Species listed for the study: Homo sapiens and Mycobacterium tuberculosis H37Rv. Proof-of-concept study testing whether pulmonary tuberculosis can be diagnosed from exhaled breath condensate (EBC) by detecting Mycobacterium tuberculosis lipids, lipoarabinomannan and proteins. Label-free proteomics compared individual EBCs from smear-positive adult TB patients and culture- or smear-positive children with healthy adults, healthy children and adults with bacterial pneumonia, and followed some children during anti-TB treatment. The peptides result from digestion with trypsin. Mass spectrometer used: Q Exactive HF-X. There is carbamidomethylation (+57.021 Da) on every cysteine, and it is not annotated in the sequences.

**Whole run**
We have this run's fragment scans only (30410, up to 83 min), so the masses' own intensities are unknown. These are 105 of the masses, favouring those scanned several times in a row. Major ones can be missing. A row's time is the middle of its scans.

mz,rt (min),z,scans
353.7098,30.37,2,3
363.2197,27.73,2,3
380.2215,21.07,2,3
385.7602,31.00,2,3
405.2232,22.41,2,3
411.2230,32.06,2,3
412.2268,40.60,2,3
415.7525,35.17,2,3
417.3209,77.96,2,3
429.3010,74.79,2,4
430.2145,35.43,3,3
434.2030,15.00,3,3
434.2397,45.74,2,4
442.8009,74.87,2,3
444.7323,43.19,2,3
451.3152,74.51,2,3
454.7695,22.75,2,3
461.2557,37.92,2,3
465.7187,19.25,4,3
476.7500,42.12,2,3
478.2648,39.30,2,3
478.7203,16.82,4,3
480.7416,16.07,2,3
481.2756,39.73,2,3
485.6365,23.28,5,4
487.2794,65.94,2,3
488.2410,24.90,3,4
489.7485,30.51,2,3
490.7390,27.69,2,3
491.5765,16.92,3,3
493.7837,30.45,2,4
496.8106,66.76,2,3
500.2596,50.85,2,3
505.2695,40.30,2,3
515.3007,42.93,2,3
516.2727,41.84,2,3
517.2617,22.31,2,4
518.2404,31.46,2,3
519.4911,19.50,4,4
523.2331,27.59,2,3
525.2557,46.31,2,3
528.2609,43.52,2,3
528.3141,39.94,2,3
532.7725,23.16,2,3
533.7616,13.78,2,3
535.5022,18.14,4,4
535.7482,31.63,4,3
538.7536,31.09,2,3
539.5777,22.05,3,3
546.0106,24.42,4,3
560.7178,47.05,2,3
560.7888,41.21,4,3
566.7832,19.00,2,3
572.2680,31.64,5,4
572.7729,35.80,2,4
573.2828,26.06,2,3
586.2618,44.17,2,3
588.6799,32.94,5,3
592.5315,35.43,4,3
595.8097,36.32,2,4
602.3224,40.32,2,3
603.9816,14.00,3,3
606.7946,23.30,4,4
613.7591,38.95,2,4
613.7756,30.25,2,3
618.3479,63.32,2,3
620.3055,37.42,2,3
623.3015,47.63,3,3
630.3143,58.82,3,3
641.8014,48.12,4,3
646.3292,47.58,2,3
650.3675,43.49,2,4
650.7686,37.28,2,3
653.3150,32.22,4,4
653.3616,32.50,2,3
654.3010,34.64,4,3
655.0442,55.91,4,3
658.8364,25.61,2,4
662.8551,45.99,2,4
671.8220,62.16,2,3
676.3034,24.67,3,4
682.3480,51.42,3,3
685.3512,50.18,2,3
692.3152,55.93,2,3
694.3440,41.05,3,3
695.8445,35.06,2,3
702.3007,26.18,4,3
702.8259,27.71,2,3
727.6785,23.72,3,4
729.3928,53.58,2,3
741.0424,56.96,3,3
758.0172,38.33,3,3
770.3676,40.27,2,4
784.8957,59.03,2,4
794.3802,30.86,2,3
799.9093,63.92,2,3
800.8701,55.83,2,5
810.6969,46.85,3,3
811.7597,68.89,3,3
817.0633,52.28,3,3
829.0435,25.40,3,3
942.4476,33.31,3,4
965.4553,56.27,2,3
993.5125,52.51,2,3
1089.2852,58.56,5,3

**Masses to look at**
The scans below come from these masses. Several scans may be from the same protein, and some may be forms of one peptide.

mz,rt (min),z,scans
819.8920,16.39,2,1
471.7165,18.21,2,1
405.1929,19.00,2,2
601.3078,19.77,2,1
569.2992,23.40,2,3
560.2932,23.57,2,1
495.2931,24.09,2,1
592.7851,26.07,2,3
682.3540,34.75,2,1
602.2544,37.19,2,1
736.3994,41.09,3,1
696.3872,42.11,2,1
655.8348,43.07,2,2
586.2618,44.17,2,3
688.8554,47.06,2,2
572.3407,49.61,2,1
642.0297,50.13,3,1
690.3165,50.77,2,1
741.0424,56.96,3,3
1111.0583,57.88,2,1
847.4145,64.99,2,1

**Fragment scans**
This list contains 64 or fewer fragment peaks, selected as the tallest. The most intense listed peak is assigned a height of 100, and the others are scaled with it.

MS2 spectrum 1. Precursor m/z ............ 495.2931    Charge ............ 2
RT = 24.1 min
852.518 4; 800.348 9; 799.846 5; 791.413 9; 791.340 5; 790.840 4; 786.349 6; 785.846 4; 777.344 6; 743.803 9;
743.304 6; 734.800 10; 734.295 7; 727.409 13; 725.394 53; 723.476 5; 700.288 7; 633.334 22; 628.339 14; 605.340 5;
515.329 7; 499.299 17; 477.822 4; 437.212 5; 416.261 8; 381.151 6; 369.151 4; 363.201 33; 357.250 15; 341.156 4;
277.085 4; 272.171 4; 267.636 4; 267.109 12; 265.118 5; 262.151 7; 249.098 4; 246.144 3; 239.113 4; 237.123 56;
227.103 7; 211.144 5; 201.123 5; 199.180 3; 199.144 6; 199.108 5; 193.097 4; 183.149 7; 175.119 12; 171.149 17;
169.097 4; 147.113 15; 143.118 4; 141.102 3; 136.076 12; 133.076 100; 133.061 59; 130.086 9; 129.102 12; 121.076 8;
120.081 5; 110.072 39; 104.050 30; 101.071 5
Matched peaks: y1 (147.11), y3 (357.25), y7 (723.48), y8 (852.52), b2 (267.11), b4 (437.21), b5++ (267.64), b6 (633.33), y1-H2O (129.10), y1-NH3 (130.09), b2-H2O (249.10), a2 (239.11), a6 (605.34), immonium H (110.07)
Call: HELGPVPIK (very strong, 99%)

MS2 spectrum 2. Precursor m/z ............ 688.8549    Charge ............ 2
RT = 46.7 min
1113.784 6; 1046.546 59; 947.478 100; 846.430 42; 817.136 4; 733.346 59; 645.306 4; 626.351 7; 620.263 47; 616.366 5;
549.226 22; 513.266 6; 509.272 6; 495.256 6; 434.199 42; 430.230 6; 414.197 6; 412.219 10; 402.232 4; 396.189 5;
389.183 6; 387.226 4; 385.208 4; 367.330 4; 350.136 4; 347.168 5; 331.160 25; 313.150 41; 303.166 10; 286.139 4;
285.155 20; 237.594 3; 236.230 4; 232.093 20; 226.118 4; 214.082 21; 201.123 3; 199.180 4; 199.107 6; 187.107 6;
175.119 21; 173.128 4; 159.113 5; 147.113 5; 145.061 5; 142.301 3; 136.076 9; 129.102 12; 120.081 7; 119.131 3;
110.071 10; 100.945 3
Matched peaks: y1 (175.12), y3 (347.17), y4 (434.20), y5 (549.23), y6 (620.26), y7 (733.35), y8 (846.43), y9 (947.48), y10 (1046.55), b2 (145.06), b3 (232.09), b4 (331.16), b5 (430.23), b3-H2O (214.08), b4-H2O (313.15), b5-H2O (412.22), b6-H2O (513.27), b7-H2O (626.35), a4 (303.17), a5 (402.23), int(SV-CO) (159.11), int(VT-CO) (173.13), int(SV) (187.11), int(VT) (201.12), int(SVVT) (387.23)
Call: SGSVVTLLADSGDR (very strong, 99%)

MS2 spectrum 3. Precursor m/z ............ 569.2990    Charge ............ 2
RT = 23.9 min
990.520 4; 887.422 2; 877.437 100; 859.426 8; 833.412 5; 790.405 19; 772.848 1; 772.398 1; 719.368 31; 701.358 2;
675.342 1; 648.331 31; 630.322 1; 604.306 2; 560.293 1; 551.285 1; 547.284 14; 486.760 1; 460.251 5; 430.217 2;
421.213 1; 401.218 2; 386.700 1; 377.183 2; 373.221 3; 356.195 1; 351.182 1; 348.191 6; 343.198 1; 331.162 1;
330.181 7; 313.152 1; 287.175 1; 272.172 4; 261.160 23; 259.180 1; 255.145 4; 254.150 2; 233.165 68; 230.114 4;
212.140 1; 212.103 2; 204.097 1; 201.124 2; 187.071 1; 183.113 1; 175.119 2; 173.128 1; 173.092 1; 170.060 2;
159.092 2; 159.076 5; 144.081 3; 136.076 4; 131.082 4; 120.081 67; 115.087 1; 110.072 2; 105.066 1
Matched peaks: y1 (175.12), y2 (272.17), y3 (373.22), y4 (460.25), y5 (547.28), y6 (648.33), y7 (719.37), y8 (790.41), y9 (877.44), y10 (990.52), b2 (261.16), b3 (348.19), y2-NH3 (255.15), y3-NH3 (356.20), y6-H2O (630.32), y7-H2O (701.36), y7-H2O++ (351.18), y8-H2O (772.40), y8-H2O++ (386.70), y9-H2O (859.43), y9-H2O++ (430.22), y10-H2O++ (486.76), b3-H2O (330.18), b4-H2O (401.22), a2 (233.17), prec-H2O++ (560.29), int(SA-CO) (131.08), int(SA) (159.08), int(AT) (173.09), int(LS-CO) (173.13), int(LS-H2O) (183.11), int(LS) (201.12), int(SAA-H2O) (212.10), int(SAA) (230.11), int(SAAT) (331.16), int(LSAA) (343.20), immonium F (120.08)
Call: FLSAATSSTPR (very strong, 99%)

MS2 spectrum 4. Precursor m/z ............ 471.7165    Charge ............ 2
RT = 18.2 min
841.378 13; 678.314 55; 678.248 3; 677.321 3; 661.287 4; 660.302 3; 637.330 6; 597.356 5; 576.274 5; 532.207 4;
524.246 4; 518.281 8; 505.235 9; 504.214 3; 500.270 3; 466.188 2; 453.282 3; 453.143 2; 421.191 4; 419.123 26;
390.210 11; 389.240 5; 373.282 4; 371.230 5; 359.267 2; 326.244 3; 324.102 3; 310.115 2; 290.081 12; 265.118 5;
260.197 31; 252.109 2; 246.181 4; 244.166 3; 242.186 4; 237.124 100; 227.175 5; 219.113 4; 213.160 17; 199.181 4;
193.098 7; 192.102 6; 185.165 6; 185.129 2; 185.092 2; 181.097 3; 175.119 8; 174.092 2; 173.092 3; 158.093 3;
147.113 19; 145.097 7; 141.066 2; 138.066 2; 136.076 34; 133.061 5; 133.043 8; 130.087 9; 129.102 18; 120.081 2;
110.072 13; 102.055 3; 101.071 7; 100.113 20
Matched peaks: y1 (147.11), y2 (260.20), y3 (389.24), y4 (518.28), y5 (678.31), y6 (841.38), y6++ (421.19), b2 (265.12), y1-H2O (129.10), y1-NH3 (130.09), y2-H2O (242.19), y3-H2O (371.23), y4-H2O (500.27), y5-H2O (660.30), y5-NH3 (661.29), a2 (237.12), int(CE) (290.08), int(YC) (324.10), int(CEE) (419.12), int(YCE) (453.14), int(CEEL) (532.21), immonium E (102.06), immonium C(cam) (133.04), immonium Y (136.08)
Call: TYCEELK (very strong, 99%)

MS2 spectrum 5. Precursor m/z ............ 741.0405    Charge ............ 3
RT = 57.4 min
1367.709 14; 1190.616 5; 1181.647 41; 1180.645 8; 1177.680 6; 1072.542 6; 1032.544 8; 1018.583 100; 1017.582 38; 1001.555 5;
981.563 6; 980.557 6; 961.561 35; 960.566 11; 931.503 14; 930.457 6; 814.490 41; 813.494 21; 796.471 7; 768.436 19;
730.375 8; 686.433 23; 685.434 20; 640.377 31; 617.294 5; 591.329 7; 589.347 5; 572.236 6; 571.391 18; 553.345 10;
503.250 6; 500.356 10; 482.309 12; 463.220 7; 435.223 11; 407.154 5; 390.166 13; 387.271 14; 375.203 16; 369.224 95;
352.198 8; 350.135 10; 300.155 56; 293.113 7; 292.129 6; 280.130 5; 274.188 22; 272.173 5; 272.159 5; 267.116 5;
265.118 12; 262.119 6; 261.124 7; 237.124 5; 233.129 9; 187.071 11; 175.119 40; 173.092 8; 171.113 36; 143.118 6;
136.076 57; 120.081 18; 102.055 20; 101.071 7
Matched peaks: y1 (175.12), y2 (272.17), y3 (369.22), y4 (482.31), y5 (553.35), y6 (640.38), y7 (768.44), y8 (931.50), y9 (1032.54), y11 (1190.62), b8 (930.46), y3-NH3 (352.20), b3-H2O (280.13), b5-H2O (572.24), a1 (102.06), a2 (173.09), int(SAI) (272.16), int(PYE) (390.17), int(PYEL) (503.25), int(PYELN) (617.29), int(PYELNI) (730.38), immonium Q (101.07), immonium Y (136.08)
Call: EAPYELNITSATYQSAIPPR (very strong, 99%)
Likely also present: LGEYGFQNALIVR, 2+, precursor 740.40. Ions: b2 (171.11), y2 (274.19), b3 (300.16), y3 (387.27), b4 (463.22), y4 (500.36), y5 (571.39), y6 (685.43), y7 (813.49), y8 (960.57), y9 (1017.58), y10 (1180.65)

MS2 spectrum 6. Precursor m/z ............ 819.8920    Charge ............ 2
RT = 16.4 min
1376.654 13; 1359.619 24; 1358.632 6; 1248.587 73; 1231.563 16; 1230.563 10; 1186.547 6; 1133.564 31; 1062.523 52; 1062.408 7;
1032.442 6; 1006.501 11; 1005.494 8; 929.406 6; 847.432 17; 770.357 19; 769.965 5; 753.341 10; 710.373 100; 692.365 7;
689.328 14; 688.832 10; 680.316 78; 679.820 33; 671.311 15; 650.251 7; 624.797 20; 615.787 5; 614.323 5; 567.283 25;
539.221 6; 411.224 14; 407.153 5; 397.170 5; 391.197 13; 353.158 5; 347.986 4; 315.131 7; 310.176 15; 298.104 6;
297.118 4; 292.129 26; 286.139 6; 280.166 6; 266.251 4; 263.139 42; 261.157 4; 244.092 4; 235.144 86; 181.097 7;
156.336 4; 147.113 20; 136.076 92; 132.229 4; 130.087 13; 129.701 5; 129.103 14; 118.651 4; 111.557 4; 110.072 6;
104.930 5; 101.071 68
Matched peaks: y1 (147.11), y2 (310.18), y3 (411.22), y6 (710.37), y7 (847.43), y9 (1005.49), y10 (1062.52), y11 (1133.56), y11++ (567.28), y12 (1248.59), y12++ (624.80), y13 (1376.65), y13++ (688.83), y14++ (770.36), b2 (263.14), b3 (391.20), b9 (929.41), y1-H2O (129.10), y1-NH3 (130.09), y6-H2O (692.37), y12-NH3 (1231.56), y12-H2O++ (615.79), y13-H2O (1358.63), y13-NH3 (1359.62), y13-H2O++ (679.82), y13-NH3++ (680.32), a2 (235.14), int(QN[Deamidated]) (244.09), int(YQ) (292.13), int(QN[Deamidated]A) (315.13), int(GGTH) (353.16), immonium Q (101.07), immonium H (110.07), immonium Y (136.08), y13++ M+1 (689.33)
Call: VYQN[Deamidated]AGGTHPTTTYK (very strong, 99%)

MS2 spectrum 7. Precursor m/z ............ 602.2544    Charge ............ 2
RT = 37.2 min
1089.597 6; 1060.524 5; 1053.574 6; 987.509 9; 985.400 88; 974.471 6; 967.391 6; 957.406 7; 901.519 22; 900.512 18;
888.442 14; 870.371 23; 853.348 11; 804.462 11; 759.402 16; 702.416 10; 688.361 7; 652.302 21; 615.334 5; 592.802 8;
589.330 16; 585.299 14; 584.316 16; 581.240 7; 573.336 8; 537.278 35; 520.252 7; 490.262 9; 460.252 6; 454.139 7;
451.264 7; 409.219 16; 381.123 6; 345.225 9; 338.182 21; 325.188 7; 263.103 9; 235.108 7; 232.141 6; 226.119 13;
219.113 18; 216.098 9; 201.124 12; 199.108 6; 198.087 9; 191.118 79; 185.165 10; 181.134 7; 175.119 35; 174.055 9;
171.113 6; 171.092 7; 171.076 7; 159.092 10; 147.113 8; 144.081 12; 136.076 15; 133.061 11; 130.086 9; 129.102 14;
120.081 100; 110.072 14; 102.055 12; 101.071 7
Matched peaks: y1 (175.12), y2 (338.18), y3 (409.22), y4 (537.28), y5 (652.30), y6 (870.37), y7 (985.40), b2 (219.11), y4-NH3 (520.25), y6-NH3 (853.35), y7-H2O (967.39), a2 (191.12), int(AY) (235.11), int(FD) (263.10), immonium Q (101.07), immonium F (120.08), immonium Y (136.08), immonium W (159.09)
Call: AFDW[Dioxidation]DQAYR (strong, 90%)

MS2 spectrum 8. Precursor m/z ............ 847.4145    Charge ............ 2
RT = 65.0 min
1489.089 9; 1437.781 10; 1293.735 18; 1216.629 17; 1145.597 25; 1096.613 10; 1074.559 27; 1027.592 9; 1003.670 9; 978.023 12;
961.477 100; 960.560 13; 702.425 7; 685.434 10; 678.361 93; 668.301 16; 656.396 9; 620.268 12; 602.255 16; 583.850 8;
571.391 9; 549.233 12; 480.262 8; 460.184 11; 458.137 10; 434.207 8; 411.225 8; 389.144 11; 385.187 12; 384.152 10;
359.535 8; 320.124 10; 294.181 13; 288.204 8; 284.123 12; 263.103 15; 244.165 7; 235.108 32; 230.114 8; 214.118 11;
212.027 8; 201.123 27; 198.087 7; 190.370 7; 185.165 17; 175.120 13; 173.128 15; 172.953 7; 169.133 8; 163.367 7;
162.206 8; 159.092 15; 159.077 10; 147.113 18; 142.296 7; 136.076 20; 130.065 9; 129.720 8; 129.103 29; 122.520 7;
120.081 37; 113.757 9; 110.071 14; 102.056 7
Matched peaks: y1 (147.11), y2 (294.18), y3 (480.26), y5 (678.36), y8 (961.48), y9 (1074.56), y10 (1145.60), y11 (1216.63), b2 (263.10), b3 (320.12), b6 (549.23), b7 (620.27), y1-H2O (129.10), b4-H2O (389.14), b5-H2O (460.18), b7-H2O (602.26), a2 (235.11), int(SA) (159.08), int(AAA) (214.12), int(SAA) (230.11), int(PAD) (284.12), int(PTW) (385.19), int(PADPTW) (668.30), immonium F (120.08), immonium W (159.09)
Call: DFGSAAALPADPTWFK (very strong, 99%)

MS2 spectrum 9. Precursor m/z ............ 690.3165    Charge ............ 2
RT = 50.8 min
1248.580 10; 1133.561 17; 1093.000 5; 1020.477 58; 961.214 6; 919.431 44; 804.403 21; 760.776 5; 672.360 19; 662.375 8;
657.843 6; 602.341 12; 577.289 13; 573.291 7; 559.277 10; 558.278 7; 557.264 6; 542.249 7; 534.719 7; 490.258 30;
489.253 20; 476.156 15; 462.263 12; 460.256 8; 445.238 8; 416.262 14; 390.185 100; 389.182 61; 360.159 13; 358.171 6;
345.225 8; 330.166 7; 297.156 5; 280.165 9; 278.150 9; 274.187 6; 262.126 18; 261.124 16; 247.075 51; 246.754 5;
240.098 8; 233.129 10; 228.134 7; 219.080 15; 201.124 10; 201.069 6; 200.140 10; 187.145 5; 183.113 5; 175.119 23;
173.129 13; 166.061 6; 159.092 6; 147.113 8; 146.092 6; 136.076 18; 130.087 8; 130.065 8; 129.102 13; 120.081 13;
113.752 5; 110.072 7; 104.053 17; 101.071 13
Matched peaks: y1 (175.12), y2 (274.19), y3 (345.23), y4 (416.26), y5 (602.34), y7 (804.40), y8 (919.43), y9 (1020.48), y10 (1133.56), y11 (1248.58), b2 (247.08), b3 (360.16), y10-H2O++ (558.28), a2 (219.08), int(DLT) (330.17), immonium M (104.05), immonium W (159.09)
Call: MDLTDDSWAAVR (very strong, 99%)

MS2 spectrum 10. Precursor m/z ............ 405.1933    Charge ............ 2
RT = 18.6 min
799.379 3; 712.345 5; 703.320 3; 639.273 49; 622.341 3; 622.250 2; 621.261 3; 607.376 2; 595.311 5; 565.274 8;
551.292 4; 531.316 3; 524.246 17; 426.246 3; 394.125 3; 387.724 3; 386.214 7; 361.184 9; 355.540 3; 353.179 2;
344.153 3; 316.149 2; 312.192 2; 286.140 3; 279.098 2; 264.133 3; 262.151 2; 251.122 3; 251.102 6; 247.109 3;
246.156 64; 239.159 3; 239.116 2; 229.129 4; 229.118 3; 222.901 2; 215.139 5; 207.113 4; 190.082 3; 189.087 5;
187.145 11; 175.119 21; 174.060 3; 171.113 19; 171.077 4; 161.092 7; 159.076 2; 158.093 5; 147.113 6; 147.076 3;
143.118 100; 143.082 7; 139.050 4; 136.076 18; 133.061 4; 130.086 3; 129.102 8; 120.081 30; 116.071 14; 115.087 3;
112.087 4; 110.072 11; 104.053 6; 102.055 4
Matched peaks: y1 (175.12), y2 (246.16), y3 (361.18), y4 (524.25), y5 (639.27), b2 (171.11), b3 (286.14), y1-NH3 (158.09), y2-NH3 (229.13), y3-NH3 (344.15), y5-H2O (621.26), y5-NH3 (622.25), a2 (143.12), int(LD) (229.12), int(DY-CO) (251.10), int(DY) (279.10), int(DYD) (394.13), immonium R-NH3 (112.09), immonium Y (136.08)
Call: GLDYDAR (very strong, 99%)

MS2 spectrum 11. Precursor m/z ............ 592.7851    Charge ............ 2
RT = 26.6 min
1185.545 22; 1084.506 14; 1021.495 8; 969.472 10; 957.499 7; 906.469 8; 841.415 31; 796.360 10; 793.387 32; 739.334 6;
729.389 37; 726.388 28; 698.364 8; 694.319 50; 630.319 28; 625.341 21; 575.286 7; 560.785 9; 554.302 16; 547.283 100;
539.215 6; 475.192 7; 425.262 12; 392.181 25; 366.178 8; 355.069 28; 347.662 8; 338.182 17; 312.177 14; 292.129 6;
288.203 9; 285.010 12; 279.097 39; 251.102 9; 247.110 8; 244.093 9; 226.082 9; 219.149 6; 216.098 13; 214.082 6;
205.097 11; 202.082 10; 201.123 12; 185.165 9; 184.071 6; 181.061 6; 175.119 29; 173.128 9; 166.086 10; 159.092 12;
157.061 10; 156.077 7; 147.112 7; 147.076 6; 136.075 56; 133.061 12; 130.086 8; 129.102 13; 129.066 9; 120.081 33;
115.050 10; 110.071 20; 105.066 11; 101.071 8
Matched peaks: y1 (175.12), y5 (547.28), y6 (694.32), y6++ (347.66), y7 (793.39), y8 (906.47), y9 (1021.50), b2 (279.10), b3 (392.18), y6-CH4SO (630.32), y7-CH4SO (729.39), y9-CH4SO (957.50), a2 (251.10), prec-CH4SO++ (560.79), immonium Y (136.08)
Call: YDIVM[Oxidation]PTSSR (very strong, 99%)
Likely also present: GGSSGFVTDQDTAELHR, 3+, precursor 592.94. Ions: b2 (115.05), b3 (202.08), y2 (312.18), y3 (425.26), y4 (554.30), y5 (625.34), y6 (726.39), y7 (841.42), y8 (969.47), y9 (1084.51), y10 (1185.55)

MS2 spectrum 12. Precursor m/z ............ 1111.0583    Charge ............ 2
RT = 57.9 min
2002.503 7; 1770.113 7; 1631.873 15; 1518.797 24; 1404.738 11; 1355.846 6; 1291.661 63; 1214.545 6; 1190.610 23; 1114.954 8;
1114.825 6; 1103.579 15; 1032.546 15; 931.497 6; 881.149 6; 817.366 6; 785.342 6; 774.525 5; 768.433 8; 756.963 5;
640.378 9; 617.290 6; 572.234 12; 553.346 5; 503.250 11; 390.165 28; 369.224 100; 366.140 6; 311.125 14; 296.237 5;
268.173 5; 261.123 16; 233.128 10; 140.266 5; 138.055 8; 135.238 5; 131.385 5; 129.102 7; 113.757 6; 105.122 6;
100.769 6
Same neutral mass as scan 5, in a different charge state and at about the same time. Recurring here: scan 5's y3, y5, y6, y7, y8, y9 and y11.
Matched peaks: y3 (369.22), y5 (553.35), y6 (640.38), y7 (768.43), y8 (931.50), y9 (1032.55), y10 (1103.58), y11 (1190.61), y12 (1291.66), y13 (1404.74), y14 (1518.80), y15 (1631.87), b7 (817.37), b5-H2O (572.23), int(PY-CO) (233.13), int(PY) (261.12), int(PYE) (390.17), int(PYEL) (503.25), int(PYELN) (617.29)
Call: EAPYELNITSATYQSAIPPR (very strong, 99%)

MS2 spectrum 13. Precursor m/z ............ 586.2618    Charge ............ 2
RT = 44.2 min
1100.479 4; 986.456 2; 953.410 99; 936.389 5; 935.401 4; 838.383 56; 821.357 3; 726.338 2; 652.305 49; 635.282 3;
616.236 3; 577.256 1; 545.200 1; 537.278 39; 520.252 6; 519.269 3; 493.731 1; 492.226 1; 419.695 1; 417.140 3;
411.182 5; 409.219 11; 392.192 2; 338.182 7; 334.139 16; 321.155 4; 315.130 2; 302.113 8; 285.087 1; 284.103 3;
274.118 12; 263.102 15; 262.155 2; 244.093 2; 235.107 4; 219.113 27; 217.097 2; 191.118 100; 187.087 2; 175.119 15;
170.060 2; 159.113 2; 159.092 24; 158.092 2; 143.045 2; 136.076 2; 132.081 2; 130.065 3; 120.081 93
Compared with scan 7, this peptide measures about 31.99 Da lighter. The peaks in common include scan 7's b2, y1, y2, y3, y4 and y5. Moved by the same mass: that scan's y6 to 838.38, y7 to 953.41.
Matched peaks: y1 (175.12), y2 (338.18), y3 (409.22), y4 (537.28), y5 (652.31), y6 (838.38), y6++ (419.70), y7 (953.41), y8 (1100.48), b2 (219.11), b3 (334.14), y1-NH3 (158.09), y2-NH3 (321.16), y3-NH3 (392.19), y4-H2O (519.27), y4-NH3 (520.25), y5-NH3 (635.28), y6-NH3 (821.36), y6-NH3++ (411.18), y7-H2O (935.40), y7-NH3 (936.39), a2 (191.12), prec-H2O++ (577.26), int(AY) (235.11), int(DQ) (244.09), int(FD) (263.10), int(DW-CO) (274.12), int(DW) (302.11), int(DQA) (315.13), int(DWD) (417.14), int(DWDQ) (545.20), immonium F (120.08), immonium Y (136.08), immonium W (159.09)
Call: AFDWDQAYR (very strong, 99%)

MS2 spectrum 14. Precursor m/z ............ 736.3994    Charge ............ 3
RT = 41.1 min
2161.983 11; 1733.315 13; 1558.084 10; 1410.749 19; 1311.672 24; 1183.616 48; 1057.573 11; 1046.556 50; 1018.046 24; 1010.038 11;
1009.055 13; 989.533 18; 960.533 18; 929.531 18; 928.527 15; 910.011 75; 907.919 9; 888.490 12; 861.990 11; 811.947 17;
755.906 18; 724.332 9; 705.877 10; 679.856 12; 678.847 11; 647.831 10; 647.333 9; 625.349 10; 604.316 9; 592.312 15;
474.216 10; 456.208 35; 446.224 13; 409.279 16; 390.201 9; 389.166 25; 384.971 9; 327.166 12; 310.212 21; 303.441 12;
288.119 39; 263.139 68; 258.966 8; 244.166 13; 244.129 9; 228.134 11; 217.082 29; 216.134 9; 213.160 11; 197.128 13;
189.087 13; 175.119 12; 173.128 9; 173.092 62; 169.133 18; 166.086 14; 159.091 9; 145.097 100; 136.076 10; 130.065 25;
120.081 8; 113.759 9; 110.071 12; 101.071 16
Matched peaks: y1 (175.12), y8 (888.49), y9 (989.53), y10 (1046.56), y11 (1183.62), y11++ (592.31), y12 (1311.67), y13 (1410.75), y13++ (705.88), y15++ (811.95), y17++ (910.01), y18++ (960.53), y19++ (1018.05), b2 (173.09), b3 (288.12), b4 (389.17), y12-H2O++ (647.33), y12-NH3++ (647.83), y19-H2O++ (1009.06), a2 (145.10), int(PV-CO) (169.13), int(DT-CO) (189.09), int(PV) (197.13), int(VL) (213.16), int(DT) (217.08), int(VQ) (228.13), int(TAA) (244.13), int(PVL) (310.21), int(PVLV) (409.28), immonium Q (101.07), immonium H (110.07)
Call: TADTPVLVVQHGTTAAQQTLR (very strong, 99%)

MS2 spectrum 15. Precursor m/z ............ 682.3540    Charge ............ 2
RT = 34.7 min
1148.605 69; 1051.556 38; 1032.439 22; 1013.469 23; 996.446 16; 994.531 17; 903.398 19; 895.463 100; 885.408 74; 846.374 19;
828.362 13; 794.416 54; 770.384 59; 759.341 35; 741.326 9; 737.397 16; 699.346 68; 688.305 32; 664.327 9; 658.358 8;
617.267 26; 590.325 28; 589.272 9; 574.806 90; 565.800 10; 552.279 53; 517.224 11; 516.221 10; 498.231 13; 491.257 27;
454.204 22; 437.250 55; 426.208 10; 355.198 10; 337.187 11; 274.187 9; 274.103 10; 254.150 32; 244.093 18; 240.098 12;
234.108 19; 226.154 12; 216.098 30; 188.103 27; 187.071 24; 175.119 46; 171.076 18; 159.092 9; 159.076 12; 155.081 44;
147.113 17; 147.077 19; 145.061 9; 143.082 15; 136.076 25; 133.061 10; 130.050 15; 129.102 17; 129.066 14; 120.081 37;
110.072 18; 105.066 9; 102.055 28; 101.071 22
Matched peaks: y1 (175.12), y5 (491.26), y6 (590.33), y7 (737.40), y8 (794.42), y9 (895.46), y10 (994.53), y11 (1051.56), y12 (1148.61), y12++ (574.81), b2 (216.10), y12-H2O++ (565.80), b6-H2O (552.28), a2 (188.10), int(PGV) (254.15), int(TPGV) (355.20), immonium F (120.08)
Call: NTPGVTGFVGATSR (very strong, 99%)

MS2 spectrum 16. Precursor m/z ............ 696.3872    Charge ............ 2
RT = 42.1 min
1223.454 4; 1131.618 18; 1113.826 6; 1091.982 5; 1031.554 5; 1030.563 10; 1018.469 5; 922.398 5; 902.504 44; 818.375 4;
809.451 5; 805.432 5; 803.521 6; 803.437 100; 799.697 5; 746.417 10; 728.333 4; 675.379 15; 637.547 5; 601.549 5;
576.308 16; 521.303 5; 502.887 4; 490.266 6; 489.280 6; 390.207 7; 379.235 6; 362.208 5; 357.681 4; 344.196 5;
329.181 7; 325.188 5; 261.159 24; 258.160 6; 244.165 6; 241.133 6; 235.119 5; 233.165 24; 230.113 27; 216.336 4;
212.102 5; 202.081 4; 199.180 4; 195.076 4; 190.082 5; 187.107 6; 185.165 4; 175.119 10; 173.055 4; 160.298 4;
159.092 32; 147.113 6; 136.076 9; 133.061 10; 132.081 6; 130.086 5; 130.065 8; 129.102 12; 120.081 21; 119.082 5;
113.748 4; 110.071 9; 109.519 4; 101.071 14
Matched peaks: y1 (175.12), y4 (390.21), y5 (489.28), y6 (576.31), y7 (675.38), y8 (746.42), y9 (803.44), y10 (902.50), y11 (1030.56), y12 (1131.62), b2 (261.16), b3 (362.21), b4 (490.27), b3-H2O (344.20), a2 (233.17), int(VS) (187.11), int(TQ-H2O) (212.10), int(TQ) (230.11), int(TQV) (329.18), immonium Q (101.07), immonium F (120.08)
Call: LFTQVGAVSVAGSR (very strong, 99%)

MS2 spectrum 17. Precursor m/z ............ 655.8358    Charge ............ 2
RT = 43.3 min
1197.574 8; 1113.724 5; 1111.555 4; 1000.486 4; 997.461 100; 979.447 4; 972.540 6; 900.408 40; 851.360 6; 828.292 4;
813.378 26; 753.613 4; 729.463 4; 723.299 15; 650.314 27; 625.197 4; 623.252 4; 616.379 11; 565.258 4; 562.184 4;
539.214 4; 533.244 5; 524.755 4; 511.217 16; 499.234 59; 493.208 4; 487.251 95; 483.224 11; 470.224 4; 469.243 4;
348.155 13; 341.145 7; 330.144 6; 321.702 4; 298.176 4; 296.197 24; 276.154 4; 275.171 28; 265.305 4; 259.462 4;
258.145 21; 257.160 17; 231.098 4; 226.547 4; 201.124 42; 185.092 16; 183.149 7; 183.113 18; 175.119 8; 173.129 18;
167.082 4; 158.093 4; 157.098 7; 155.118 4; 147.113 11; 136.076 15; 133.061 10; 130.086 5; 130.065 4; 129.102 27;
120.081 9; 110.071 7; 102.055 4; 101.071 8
Matched peaks: y1 (147.11), y2 (275.17), y4 (487.25), y5 (650.31), y6 (813.38), y7 (900.41), y8 (997.46), y8++ (499.23), y10 (1197.57), b2 (201.12), y1-H2O (129.10), y1-NH3 (130.09), y2-H2O (257.16), y2-NH3 (258.15), y4-H2O (469.24), y4-NH3 (470.22), y8-H2O (979.45), b2-H2O (183.11), b3-H2O (296.20), a2 (173.13), int(PS-CO) (157.10), int(PS-H2O) (167.08), int(PS) (185.09), int(SLP) (298.18), int(PSY-H2O) (330.14), int(PDQ) (341.15), int(PSY) (348.16), int(PSYY) (511.22), int(YYPD) (539.21), int(PSYYPD) (723.30), immonium Q (101.07), immonium Y (136.08)
Call: ISLPSYYPDQK (very strong, 99%)

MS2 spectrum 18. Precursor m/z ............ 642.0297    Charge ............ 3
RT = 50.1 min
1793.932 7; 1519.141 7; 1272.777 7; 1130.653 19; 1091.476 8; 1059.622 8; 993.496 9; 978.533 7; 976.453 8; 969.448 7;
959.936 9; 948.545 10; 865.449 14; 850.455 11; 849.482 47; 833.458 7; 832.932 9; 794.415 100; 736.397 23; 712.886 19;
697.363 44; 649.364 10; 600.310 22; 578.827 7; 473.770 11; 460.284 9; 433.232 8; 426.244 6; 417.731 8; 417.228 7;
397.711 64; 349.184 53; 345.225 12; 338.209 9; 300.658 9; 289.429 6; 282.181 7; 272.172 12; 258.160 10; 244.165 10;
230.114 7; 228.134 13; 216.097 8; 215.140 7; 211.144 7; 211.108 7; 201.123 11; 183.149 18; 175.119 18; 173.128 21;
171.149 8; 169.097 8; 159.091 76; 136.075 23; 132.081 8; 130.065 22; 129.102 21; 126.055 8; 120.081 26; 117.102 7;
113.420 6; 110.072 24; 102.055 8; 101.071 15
Matched peaks: y1 (175.12), y5 (600.31), y5++ (300.66), y6 (697.36), y6++ (349.18), y7 (794.42), y7++ (397.71), y8 (865.45), y8++ (433.23), y9 (978.53), b2 (201.12), b7 (736.40), b8 (849.48), b9++ (473.77), b10 (1059.62), b11 (1130.65), a2 (173.13), int(AP) (169.10), int(LP-CO) (183.15), int(LP) (211.14), int(PIA) (282.18), immonium Q (101.07), immonium E (102.06), immonium H (110.07)
Call: SIGVEHILPIAPPPQEAR (very strong, 99%)

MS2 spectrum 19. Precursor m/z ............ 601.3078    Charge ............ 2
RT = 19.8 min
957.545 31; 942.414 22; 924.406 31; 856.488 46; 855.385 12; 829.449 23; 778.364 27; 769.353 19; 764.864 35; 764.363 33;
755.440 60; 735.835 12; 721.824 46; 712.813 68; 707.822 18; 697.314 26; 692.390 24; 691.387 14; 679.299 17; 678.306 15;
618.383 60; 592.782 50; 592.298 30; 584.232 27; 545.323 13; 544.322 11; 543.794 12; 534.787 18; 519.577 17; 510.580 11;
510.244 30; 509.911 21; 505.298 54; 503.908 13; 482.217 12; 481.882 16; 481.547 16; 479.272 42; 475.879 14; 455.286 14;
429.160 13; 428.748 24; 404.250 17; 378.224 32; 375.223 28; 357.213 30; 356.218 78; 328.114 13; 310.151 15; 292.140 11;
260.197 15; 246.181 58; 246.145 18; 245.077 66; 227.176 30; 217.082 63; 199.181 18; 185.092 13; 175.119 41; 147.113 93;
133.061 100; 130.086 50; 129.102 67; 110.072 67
Matched peaks: y1 (147.11), y2 (260.20), y4 (404.25), y5 (505.30), y6 (618.38), y7 (755.44), y7++ (378.22), y8 (856.49), y8++ (428.75), y9 (957.55), y9++ (479.27), y10++ (543.79), b2 (245.08), b5 (584.23), b6 (697.31), b8 (855.39), b9 (942.41), y1-H2O (129.10), y1-NH3 (130.09), y10-H2O++ (534.79), b3-H2O (328.11), b4-H2O (429.16), b6-H2O (679.30), b9-H2O (924.41), a2 (217.08), prec-H2O++ (592.30), immonium H (110.07)
Call: DETTHITGSLK (very strong, 99%)

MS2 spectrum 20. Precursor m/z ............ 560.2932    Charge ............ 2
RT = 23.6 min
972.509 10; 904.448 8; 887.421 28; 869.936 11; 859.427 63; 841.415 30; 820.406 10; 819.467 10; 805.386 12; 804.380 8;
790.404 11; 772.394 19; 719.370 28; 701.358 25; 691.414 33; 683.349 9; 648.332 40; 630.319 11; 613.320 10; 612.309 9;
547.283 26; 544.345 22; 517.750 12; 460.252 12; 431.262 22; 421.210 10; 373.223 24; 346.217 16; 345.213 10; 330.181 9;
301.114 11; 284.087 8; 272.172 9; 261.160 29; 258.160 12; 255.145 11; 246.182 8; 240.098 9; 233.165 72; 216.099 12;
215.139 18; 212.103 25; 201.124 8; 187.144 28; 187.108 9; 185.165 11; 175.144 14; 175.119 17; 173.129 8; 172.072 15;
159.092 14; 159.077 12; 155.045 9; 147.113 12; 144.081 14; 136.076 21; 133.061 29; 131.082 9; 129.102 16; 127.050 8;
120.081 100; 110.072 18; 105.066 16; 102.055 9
Matched peaks: y1 (175.12), y2 (272.17), y3 (373.22), y4 (460.25), y5 (547.28), y6 (648.33), y7 (719.37), y8 (790.40), y9 (859.43), y10 (972.51), b2 (261.16), b3 (330.18), y2-NH3 (255.15), y6-H2O (630.32), y7-H2O (701.36), y8-H2O (772.39), y9-H2O (841.42), y9-H2O++ (421.21), a2 (233.17), int(S[Dehydrated]AA) (212.10), immonium F (120.08)
Call: FLS[Dehydrated]AATSSTPR (weak, 40%); FLSAAT[Dehydrated]SSTPR (weak, 40%)

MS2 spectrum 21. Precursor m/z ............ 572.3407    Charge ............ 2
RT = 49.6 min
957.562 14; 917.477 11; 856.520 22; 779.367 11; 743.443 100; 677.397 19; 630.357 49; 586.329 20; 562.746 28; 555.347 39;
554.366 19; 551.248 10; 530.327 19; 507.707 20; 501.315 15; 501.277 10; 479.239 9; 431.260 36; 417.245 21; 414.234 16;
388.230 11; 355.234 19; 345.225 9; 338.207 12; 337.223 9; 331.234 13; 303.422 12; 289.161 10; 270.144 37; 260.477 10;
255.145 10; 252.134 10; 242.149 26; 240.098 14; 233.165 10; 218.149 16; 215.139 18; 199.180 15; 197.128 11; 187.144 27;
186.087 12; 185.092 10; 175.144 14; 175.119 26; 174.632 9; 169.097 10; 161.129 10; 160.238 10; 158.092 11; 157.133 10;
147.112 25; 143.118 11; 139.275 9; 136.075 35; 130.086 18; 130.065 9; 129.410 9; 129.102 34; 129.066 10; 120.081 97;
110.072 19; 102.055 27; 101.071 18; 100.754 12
Matched peaks: y1 (175.12), y2 (289.16), y3 (388.23), y4 (501.32), y5 (630.36), y6 (743.44), y7 (856.52), y8 (957.56), y1-NH3 (158.09), b2-H2O (169.10), b3-H2O (270.14), immonium E (102.06)
Call: VSTIIELVNR (very strong, 99%)

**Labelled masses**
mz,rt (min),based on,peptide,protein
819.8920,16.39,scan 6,VYQN[Deamidated]AGGTHPTTTYK,mpt64
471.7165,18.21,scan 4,TYCEELK,mpt64
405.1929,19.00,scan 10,GLDYDAR,Conserved protein (O06829)
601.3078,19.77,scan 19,DETTHITGSLK,cds1
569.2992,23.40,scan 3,FLSAATSSTPR,mpt64
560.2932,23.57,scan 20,FLS[Dehydrated]AATSSTPR (only a guess),"mpt64, if the peptide is right"
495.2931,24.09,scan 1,HELGPVPIK,eccC2
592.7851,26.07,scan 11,YDIVM[Oxidation]PTSSR,cds1
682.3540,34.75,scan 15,NTPGVTGFVGATSR,nusG
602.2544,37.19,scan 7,AFDW[Dioxidation]DQAYR,mpt64
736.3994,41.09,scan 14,TADTPVLVVQHGTTAAQQTLR,cysG
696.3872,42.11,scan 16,LFTQVGAVSVAGSR,Rv0146
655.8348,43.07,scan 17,ISLPSYYPDQK,mpt64
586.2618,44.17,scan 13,AFDWDQAYR,mpt64
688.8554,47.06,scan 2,SGSVVTLLADSGDR,cds1
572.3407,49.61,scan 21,VSTIIELVNR,Conserved protein (O06829)
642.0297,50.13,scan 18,SIGVEHILPIAPPPQEAR,Rv3720
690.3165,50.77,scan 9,MDLTDDSWAAVR,nusG
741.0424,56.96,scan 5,EAPYELNITSATYQSAIPPR,mpt64
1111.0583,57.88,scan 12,EAPYELNITSATYQSAIPPR,mpt64
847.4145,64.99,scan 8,DFGSAAALPADPTWFK,treS

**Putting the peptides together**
- Scans 2, 11 and 19: 3 peptides of L-cysteine desulfhydrase Cds1 (cds1, O69652). These scans cover residues 57-67, 243-252 and 320-333 of its 368 residues.
- Scans 3, 4, 5, 6, 7, 12, 13 and 17: 6 peptides of Immunogenic protein MPT64 (mpt64, P9WIN9). These scans cover residues 27-33, 54-64, 77-107 and 116-139 of its 228 residues. Scan 20 may belong here too.
- Scans 9 and 15: 2 peptides of Transcription termination/antitermination protein NusG (nusG, P9WIU9). These scans cover residues 113-138 of its 238 residues.
- Scans 10 and 21: 2 peptides of Conserved protein (Rv1429, O06829). These scans cover residues 37-43 and 123-132 of its 422 residues.